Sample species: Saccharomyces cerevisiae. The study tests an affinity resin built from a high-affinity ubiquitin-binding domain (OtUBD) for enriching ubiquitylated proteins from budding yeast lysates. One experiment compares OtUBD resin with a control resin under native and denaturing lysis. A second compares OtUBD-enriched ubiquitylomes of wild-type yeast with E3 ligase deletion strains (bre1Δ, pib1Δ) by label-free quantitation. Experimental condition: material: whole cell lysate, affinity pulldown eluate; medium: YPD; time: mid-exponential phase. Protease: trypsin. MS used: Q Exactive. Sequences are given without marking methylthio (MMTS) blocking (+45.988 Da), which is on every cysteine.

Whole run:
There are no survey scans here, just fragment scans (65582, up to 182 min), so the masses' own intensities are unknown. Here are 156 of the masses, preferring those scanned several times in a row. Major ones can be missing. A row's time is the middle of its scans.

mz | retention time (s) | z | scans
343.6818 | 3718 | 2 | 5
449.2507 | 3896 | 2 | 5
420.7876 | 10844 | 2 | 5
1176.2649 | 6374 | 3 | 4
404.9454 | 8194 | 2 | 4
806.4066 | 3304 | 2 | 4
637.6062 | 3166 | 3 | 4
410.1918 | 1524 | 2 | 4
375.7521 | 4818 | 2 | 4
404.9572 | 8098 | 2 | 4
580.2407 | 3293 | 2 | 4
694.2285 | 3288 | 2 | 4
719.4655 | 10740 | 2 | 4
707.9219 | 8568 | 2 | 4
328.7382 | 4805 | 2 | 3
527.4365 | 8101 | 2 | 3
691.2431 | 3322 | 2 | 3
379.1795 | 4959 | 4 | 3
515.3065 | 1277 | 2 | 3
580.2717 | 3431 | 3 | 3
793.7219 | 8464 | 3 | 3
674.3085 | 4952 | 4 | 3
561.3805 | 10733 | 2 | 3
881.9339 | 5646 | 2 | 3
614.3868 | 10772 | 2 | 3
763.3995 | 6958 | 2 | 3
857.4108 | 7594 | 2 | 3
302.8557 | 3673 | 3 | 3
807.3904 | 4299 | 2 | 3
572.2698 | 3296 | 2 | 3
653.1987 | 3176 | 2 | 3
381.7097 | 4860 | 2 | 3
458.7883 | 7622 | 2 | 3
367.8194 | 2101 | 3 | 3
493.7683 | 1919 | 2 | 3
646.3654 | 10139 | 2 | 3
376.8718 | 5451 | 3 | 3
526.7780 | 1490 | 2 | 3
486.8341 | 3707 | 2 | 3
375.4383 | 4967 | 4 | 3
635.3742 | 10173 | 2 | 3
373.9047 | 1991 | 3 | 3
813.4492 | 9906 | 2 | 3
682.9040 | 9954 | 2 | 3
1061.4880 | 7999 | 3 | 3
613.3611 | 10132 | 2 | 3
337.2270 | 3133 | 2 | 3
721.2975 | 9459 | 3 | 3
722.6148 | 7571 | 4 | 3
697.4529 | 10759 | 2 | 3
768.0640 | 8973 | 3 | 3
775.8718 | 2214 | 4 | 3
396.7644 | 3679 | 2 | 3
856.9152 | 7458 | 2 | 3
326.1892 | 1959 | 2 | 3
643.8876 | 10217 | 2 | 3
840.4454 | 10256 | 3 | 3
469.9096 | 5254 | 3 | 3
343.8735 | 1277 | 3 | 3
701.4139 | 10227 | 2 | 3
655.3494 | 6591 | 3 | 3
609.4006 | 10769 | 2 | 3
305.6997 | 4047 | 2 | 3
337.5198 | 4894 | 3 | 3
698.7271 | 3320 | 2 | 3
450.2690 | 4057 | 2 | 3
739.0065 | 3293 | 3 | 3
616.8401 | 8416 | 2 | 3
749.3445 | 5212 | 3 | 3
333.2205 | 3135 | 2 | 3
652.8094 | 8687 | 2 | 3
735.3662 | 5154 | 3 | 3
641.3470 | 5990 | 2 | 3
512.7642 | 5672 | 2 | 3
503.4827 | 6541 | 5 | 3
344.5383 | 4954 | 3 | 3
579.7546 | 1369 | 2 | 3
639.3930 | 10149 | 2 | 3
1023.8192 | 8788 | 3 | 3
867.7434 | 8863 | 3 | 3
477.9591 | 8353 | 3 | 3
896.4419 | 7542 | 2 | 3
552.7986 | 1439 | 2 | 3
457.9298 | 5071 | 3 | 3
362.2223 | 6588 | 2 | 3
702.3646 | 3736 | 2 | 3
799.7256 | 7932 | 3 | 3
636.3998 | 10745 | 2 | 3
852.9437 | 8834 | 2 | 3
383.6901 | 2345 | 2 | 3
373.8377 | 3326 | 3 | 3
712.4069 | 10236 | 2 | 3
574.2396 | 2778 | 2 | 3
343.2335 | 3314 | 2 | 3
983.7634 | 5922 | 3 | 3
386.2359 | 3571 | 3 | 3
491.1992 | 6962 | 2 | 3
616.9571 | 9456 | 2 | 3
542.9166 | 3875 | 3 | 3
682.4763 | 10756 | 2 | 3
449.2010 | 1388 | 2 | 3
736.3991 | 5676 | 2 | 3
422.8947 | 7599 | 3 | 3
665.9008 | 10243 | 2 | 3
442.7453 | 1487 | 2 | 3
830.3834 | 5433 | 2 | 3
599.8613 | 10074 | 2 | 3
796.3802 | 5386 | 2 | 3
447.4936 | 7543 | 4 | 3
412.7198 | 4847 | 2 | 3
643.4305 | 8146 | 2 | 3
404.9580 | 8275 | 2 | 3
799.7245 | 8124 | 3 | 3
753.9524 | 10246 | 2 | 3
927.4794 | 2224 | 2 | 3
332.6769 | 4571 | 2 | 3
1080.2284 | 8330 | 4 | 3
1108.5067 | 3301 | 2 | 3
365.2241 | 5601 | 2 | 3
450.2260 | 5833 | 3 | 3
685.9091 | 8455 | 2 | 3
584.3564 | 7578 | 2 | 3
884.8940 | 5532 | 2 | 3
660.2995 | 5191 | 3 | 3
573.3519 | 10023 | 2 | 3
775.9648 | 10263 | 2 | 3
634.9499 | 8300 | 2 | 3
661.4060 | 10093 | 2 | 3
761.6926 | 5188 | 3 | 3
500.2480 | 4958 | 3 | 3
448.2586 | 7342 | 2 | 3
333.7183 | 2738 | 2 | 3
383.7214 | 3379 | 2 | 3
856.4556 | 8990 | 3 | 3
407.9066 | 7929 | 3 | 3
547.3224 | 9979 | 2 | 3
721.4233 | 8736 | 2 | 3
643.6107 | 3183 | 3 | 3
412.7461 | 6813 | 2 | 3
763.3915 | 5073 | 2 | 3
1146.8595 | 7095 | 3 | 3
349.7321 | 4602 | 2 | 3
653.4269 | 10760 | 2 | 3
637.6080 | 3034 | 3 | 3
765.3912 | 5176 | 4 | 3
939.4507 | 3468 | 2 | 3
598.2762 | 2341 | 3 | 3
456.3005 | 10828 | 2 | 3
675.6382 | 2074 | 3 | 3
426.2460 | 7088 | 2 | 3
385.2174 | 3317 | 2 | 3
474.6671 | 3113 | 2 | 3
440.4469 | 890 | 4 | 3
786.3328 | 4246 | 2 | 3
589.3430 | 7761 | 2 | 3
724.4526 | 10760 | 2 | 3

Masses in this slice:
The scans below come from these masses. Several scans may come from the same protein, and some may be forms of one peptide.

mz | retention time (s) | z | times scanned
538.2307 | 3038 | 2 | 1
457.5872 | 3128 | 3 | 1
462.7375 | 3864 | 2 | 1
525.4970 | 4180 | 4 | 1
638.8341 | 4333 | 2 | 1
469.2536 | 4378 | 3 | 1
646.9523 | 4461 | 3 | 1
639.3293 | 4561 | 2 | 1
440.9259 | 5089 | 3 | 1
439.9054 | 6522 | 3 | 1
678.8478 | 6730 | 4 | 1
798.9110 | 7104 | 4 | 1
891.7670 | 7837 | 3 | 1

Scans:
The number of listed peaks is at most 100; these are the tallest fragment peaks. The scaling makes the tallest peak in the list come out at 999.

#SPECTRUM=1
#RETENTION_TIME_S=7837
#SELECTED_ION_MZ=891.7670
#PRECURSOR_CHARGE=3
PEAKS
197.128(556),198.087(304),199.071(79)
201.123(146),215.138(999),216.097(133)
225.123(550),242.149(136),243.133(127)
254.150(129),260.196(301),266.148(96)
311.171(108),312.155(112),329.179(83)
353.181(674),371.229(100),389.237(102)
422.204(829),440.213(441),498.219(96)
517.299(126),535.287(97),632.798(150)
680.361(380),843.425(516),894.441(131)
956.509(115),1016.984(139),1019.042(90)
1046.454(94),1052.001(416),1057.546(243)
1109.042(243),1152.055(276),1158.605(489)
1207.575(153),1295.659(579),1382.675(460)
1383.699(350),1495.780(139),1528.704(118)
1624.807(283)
Matches: {"ELQSLADEYELSHTTIYYQEIK": 0.99}
Matched peaks: y2 260.196, y3 389.237, y4 517.299, y5 680.361, y6 843.425, y7 956.509, y8 1057.546, y9 1158.605, y10 1295.659, y11 1382.675, y12 1495.780, y13 1624.807, y14²⁺ 894.441, y17²⁺ 1052.001, y19²⁺ 1152.055, b2 243.133, b20²⁺ 1207.575, y3-H2O 371.229, b2-H2O 225.123, b3-H2O 353.181, b4-H2O 440.213, a2 215.138, internal QS-H2O 198.087, internal SL 201.123, internal QS 216.097, internal LQ 242.149, internal LQS-H2O 311.171, internal LQS 329.179

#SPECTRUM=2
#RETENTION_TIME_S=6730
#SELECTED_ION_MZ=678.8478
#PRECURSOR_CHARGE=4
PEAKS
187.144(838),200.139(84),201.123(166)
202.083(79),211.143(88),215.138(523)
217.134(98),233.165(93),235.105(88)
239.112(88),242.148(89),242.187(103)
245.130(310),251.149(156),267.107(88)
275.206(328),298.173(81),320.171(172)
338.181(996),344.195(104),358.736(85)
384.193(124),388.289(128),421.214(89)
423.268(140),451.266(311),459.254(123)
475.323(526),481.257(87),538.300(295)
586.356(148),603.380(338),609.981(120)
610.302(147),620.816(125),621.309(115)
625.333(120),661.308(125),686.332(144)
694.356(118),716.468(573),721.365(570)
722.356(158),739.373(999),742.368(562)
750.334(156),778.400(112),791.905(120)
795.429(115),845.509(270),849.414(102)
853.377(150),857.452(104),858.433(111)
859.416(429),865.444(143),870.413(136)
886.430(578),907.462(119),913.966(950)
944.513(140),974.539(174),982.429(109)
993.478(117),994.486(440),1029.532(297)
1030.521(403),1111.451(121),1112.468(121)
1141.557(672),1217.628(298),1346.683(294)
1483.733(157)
Matches: {"LSHLSSNFPFVHENEEELQSLKK": 0.99}
Matched peaks: y2 275.206, y3 388.289, y4 475.323, y5 603.380, y6 716.468, y6²⁺ 358.736, y7 845.509, y8 974.539, y10 1217.628, y11 1346.683, y12 1483.733, y12²⁺ 742.368, y13²⁺ 791.905, y14²⁺ 865.444, y15²⁺ 913.966, b2 201.123, b3 338.181, b4 451.266, b5 538.300, b6 625.333, b7 739.373, b8 886.430, y5-NH3 586.356, b3-H2O 320.171, b4-H2O²⁺ 217.134, b7-H2O 721.365, b7-NH3 722.356, a4 423.268, internal SN 202.083, internal HE-CO 239.112, internal LQ 242.148, internal LK 242.187, internal FP 245.130, internal HL 251.149, internal HE 267.107, internal PFV 344.195, internal PFVH 481.257

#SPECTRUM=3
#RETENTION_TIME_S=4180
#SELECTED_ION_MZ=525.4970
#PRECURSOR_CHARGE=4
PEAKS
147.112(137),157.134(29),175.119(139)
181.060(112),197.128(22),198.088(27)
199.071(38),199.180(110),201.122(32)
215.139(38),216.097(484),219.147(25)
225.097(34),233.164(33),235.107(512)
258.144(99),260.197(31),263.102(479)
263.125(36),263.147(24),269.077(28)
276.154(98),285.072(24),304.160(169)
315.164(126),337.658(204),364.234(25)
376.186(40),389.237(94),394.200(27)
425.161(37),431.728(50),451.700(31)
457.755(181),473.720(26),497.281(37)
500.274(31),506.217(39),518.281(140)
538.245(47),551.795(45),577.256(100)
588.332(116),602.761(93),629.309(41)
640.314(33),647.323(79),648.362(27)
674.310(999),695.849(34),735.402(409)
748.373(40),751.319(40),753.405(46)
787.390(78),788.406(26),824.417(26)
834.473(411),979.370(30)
Matches: {"LIHSNEHDEEFTEEIEK": 0.99}
Matched peaks: y1 147.112, y2 276.154, y3 389.237, y4 518.281, y5 647.323, y6 748.373, y9²⁺ 577.256, b3 364.234, b8²⁺ 473.720, b9²⁺ 538.245, b10²⁺ 602.761, y2-H2O 258.144, y4-H2O 500.274, y5-H2O 629.309, y5-H2O²⁺ 315.164, a2 199.180

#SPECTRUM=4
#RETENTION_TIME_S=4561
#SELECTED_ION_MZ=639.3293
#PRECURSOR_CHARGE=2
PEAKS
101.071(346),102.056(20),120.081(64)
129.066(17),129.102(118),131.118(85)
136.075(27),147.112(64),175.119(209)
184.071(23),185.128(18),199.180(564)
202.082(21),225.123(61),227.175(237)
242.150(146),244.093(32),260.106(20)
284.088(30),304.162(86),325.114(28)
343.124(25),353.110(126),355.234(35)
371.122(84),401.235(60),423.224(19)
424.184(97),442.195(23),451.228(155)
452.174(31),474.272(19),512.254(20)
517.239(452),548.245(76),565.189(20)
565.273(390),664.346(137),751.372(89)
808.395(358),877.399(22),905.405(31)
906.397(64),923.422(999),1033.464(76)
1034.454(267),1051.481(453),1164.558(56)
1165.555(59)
Matches: {"ILQN[+0.9840]GSVNFER": 0.99}
Matched peaks: y1 175.119, y2 304.162, y3 451.228, y4 565.273, y5 664.346, y6 751.372, y7 808.395, y8 923.422, y9 1051.481, y10 1164.558, b2 227.175, b3 355.234, y4-NH3 548.245, y8-H2O 905.405, y8-NH3 906.397, y9-H2O 1033.464, y9-NH3 1034.454, y9-H2O²⁺ 517.239, a2 199.180, internal LQ 242.150, internal QN[+0.9840] 244.093, imm. Q 101.071, imm. E 102.056, imm. F 120.081, y10+i 1165.555

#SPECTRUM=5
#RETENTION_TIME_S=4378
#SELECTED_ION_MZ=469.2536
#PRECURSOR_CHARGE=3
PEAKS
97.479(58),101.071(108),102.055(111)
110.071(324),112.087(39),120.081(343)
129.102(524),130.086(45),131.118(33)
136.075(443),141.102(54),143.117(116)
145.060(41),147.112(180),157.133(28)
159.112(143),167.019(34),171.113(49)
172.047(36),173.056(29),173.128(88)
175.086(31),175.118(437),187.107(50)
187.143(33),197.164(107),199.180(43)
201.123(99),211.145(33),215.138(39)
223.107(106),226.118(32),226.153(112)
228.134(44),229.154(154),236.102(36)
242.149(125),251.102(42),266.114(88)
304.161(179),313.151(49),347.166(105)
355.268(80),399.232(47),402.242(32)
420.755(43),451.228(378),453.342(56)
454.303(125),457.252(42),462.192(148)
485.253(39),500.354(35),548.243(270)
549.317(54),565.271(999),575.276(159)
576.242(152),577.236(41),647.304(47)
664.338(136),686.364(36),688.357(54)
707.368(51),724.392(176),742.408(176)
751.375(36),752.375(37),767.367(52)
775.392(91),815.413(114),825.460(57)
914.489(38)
Compared with scan 4, the neutral mass is about 128.09 Da heavier. The peaks in common include that scan's y1, y2, y3, y4, y5 and y6. Moved by the same mass: that scan's b2 to 355.268 (b3 here).
Matches: {"KILQN[+0.9840]GSVNFER": 0.85}
Matched peaks: y1 175.118, y2 304.161, y3 451.228, y3²⁺ 226.118, y4 565.271, y5 664.338, y6 751.375, b3 355.268, b7 742.408, y4-NH3 548.243, b7-H2O 724.392, imm. Q 101.071, imm. E 102.055, imm. R-NH3 112.087, imm. F 120.081

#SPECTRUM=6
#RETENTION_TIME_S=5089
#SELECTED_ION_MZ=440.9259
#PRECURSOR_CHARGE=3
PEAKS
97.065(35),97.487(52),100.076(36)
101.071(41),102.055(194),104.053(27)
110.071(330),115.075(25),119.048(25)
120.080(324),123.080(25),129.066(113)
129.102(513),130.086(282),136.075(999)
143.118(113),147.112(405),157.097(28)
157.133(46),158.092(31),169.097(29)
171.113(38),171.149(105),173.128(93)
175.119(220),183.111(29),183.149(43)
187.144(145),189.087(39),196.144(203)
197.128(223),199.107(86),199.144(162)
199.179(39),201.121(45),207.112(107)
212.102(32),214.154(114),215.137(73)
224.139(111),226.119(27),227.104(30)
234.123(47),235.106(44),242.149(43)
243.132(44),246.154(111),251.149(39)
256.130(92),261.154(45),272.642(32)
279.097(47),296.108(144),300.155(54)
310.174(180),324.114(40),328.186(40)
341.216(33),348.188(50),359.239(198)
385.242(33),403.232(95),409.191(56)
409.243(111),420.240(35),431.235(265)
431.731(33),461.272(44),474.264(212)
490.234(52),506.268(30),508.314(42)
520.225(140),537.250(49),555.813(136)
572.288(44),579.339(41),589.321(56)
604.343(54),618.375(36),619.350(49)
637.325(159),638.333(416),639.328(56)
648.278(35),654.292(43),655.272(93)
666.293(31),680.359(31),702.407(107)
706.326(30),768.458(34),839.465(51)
Matches: {"IPSAIHLQISNK": 0.99}
Matched peaks: y1 147.112, y2 261.154, y3 348.188, y4 461.272, y5 589.321, y6 702.407, y7 839.465, y7²⁺ 420.240, y10²⁺ 555.813, y11²⁺ 604.343, y11³⁺ 403.232, b6 619.350, b6²⁺ 310.174, y1-H2O 129.102, y1-NH3 130.086, a2 183.149, imm. Q 101.071, imm. H 110.071

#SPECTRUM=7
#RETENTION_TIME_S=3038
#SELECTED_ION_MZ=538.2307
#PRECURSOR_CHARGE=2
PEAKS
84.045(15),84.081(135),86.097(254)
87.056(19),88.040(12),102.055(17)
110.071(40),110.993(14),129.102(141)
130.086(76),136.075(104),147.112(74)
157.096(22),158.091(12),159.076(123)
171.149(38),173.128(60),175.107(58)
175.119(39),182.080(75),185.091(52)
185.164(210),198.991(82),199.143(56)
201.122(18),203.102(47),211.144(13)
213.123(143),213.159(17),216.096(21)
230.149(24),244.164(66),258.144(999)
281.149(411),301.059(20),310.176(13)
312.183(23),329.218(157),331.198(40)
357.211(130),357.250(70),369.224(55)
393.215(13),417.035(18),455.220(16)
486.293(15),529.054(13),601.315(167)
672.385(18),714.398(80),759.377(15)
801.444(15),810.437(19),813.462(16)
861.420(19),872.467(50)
Matches: {"TGTNSTFCAK": 0.30}
Matched peaks: y1 147.112, b2 159.076, y1-H2O 129.102, y1-NH3 130.086, y2-NH3 201.122, imm. K-NH3 84.081, imm. N 87.056

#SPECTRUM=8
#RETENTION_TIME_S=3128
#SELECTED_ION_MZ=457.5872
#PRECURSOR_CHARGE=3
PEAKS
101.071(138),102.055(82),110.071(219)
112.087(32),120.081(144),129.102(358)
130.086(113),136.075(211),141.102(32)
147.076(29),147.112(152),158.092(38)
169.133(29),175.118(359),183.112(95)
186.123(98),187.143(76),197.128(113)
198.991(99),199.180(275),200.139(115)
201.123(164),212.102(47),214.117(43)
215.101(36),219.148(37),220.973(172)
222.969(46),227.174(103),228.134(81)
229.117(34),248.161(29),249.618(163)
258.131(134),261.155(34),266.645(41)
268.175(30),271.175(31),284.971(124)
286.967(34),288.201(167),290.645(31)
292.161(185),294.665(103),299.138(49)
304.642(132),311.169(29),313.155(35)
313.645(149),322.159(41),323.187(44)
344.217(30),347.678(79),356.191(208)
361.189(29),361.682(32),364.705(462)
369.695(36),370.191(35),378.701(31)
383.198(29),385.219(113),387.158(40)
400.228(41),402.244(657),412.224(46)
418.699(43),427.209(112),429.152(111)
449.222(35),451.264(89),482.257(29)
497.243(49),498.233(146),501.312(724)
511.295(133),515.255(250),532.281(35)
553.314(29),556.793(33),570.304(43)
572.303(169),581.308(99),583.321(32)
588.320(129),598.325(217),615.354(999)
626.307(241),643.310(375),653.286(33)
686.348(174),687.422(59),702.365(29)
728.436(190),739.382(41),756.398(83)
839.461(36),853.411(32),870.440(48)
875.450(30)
Matches: {"KRDDQLNVNLR": 0.99}
Matched peaks: y1 175.118, y2 288.201, y3 402.244, y4 501.312, y5 615.354, y6 728.436, b3 400.228, b4 515.255, b4²⁺ 258.131, b5 643.310, b5²⁺ 322.159, b6 756.398, b6²⁺ 378.701, b7 870.440, y1-NH3 158.092, y2-NH3 271.175, y3-NH3 385.219, y5-NH3 598.325, y7-NH3 839.461, b2-NH3 268.175, b3-NH3 383.198, b4-H2O 497.243, b4-NH3 498.233, b4-NH3²⁺ 249.618, b5-H2O²⁺ 313.155, b5-NH3²⁺ 313.645, b6-H2O²⁺ 369.695, b6-NH3²⁺ 370.191, b7-NH3 853.411, b7-NH3²⁺ 427.209, internal NV-CO 186.123, internal LN-CO 200.139, internal NV 214.117, internal LN 228.134, internal QLN 356.191, internal RDD 387.158, imm. Q 101.071, imm. R-NH3 112.087

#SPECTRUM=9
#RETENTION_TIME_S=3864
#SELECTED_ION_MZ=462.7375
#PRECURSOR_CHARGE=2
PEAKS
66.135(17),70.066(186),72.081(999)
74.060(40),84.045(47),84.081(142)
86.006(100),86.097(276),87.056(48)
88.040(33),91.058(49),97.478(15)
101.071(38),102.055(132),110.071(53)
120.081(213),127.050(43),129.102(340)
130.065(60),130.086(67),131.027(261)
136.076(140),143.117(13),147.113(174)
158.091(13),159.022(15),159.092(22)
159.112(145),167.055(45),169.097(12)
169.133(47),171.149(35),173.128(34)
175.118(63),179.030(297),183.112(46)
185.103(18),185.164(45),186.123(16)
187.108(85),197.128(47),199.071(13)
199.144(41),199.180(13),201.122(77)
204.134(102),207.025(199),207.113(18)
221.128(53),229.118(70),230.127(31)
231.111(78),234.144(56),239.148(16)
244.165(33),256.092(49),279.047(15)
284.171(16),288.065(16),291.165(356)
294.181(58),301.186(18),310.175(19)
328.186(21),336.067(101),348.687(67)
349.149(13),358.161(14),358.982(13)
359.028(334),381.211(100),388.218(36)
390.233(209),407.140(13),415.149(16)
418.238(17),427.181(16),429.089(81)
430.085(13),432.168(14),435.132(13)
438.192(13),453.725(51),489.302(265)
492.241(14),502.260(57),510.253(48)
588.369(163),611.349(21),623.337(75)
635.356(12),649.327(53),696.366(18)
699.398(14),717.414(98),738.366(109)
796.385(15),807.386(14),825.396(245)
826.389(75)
Matches: {"VSDLESFK": 0.99}
Matched peaks: y1 147.113, y2 294.181, y3 381.211, y4 510.253, y5 623.337, y6 738.366, y7 825.396, b2 187.108, y1-H2O 129.102, y1-NH3 130.086, y4-H2O 492.241, y7-H2O 807.386, b2-H2O 169.097, a2 159.112, p-H2O²⁺ 453.725, internal DLE 358.161, imm. V 72.081, imm. E-H2O 84.045, imm. K-NH3 84.081, imm. L/I 86.097, imm. D 88.040, imm. E 102.055, imm. F 120.081
Another precursor seems to contribute: GCEVVVSGK, charge 2, m/z 462.22; its peaks: y2 204.134, b2 207.025, y3 291.165, b3 336.067, y4 390.233, b4 435.132, y5 489.302, y6 588.369, y7 717.414

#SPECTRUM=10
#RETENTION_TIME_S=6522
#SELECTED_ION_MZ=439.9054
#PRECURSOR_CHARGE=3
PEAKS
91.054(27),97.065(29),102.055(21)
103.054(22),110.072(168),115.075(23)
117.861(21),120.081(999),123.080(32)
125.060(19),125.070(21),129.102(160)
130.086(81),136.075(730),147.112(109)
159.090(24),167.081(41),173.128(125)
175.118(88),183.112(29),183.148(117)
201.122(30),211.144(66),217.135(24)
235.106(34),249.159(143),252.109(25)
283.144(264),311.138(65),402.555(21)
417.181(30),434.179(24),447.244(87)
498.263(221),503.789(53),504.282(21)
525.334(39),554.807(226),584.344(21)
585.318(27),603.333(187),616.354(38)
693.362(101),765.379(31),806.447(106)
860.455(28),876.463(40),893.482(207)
Matches: {"FYLSINRFEK at M+1": 0.99}
Matched peaks: y1 147.112, y5 693.362, y6 806.447, y7 893.482, y7²⁺ 447.244, y8²⁺ 503.789, y9²⁺ 585.318, b2 311.138, y1-H2O 129.102, y1-NH3 130.086, b7-H2O 876.463, a2 283.144, internal LS-CO 173.128, internal LS-H2O 183.112, internal LS 201.122, imm. E 102.055, imm. F 120.081, imm. Y 136.075

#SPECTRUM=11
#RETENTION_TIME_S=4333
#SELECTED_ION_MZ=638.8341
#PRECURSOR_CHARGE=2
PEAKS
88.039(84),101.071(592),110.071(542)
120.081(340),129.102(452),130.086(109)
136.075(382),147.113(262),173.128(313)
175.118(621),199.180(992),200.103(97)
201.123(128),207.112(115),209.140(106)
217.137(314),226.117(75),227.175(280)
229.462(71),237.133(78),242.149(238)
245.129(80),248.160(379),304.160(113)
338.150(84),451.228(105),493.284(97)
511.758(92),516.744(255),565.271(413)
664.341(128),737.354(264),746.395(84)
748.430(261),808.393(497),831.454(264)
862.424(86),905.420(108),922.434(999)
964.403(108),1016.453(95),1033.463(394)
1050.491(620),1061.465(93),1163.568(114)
Relative to scan 4, the neutral mass is about 0.99 Da lighter. The peaks in common include that scan's b2, y1, y2, y3, y4, y5 and y7. Shifted by that mass: that scan's y8 to 922.434, y9 to 1050.491, y10 to 1163.568.
Matches: {"ILQNGSVNFER": 0.99}
Matched peaks: y1 175.118, y2 304.160, y3 451.228, y4 565.271, y5 664.341, y7 808.393, y8 922.434, y9 1050.491, y10 1163.568, b2 227.175, y9-NH3 1033.463, y9-H2O²⁺ 516.744, a2 199.180, internal LQ 242.149, imm. Q 101.071, imm. F 120.081

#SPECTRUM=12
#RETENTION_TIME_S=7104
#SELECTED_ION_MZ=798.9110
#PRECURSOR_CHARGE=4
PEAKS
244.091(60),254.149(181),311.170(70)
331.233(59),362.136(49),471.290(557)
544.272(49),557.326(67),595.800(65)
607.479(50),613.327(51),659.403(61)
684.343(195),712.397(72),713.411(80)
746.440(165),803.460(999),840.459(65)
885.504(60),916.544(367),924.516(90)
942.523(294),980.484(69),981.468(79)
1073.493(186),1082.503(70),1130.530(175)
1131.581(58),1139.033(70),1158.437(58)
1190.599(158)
Matches: {"SKEVLTSSQSGDNLRTDEESIIGSSQIALK": 0.60}
Matched peaks: y3 331.233, y6 659.403, y7 746.440, y8 803.460, y9 916.544, b5 557.326, b20²⁺ 1082.503, b21²⁺ 1139.033, b11-NH3²⁺ 544.272, b20-H2O²⁺ 1073.493, b21-NH3²⁺ 1130.530

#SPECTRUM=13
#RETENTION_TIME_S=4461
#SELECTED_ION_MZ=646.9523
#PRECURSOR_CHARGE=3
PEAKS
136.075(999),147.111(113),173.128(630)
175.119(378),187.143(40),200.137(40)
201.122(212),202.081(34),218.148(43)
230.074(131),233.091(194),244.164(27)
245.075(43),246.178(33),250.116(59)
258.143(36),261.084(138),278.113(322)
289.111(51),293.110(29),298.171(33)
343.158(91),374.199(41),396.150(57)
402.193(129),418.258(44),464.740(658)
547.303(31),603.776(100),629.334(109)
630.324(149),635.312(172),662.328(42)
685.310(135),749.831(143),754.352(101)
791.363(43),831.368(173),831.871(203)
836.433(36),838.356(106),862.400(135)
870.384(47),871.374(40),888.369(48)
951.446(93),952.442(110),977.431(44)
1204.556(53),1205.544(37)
Matches: {"YNYEYYDHRPFTDR": 0.99}
Matched peaks: y1 175.119, y5 635.312, y7²⁺ 464.740, y9²⁺ 603.776, y10²⁺ 685.310, y11²⁺ 749.831, y12²⁺ 831.368, b2 278.113, b2-NH3 261.084, a2 250.116, internal YE 293.110, imm. Y 136.075, y12²⁺+i 831.871

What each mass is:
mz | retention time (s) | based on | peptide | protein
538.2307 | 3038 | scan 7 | TGTNSTFCAK (only a guess) | MDM10, if the peptide is right
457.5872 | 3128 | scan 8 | KRDDQLNVNLR | HOC1
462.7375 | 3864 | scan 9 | VSDLESFK | ALG2
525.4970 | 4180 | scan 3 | LIHSNEHDEEFTEEIEK | YMR209C
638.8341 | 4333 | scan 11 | ILQNGSVNFER | ALG2
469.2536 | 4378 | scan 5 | KILQN[+0.9840]GSVNFER | ALG2
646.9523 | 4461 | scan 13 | YNYEYYDHRPFTDR | YJR015W
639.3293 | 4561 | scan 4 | ILQN[+0.9840]GSVNFER | ALG2
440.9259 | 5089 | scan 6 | IPSAIHLQISNK | MDM10
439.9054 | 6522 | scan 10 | FYLSINRFEK at M+1 | ALG2
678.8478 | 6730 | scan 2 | LSHLSSNFPFVHENEEELQSLKK | ARX1
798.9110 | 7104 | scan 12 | SKEVLTSSQSGDNLRTDEESIIGSSQIALK (uncertain) | BPT1, if the peptide is right
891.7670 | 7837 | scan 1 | ELQSLADEYELSHTTIYYQEIK | ALG2

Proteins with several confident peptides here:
- Scans 1, 4, 5, 9, 10 and 11: 5 peptides of Alpha-1,3/1,6-mannosyltransferase ALG2 (ALG2, P43636). These scans cover residues 219-228, 271-292, 294-301 and 396-407 of its 503 residues.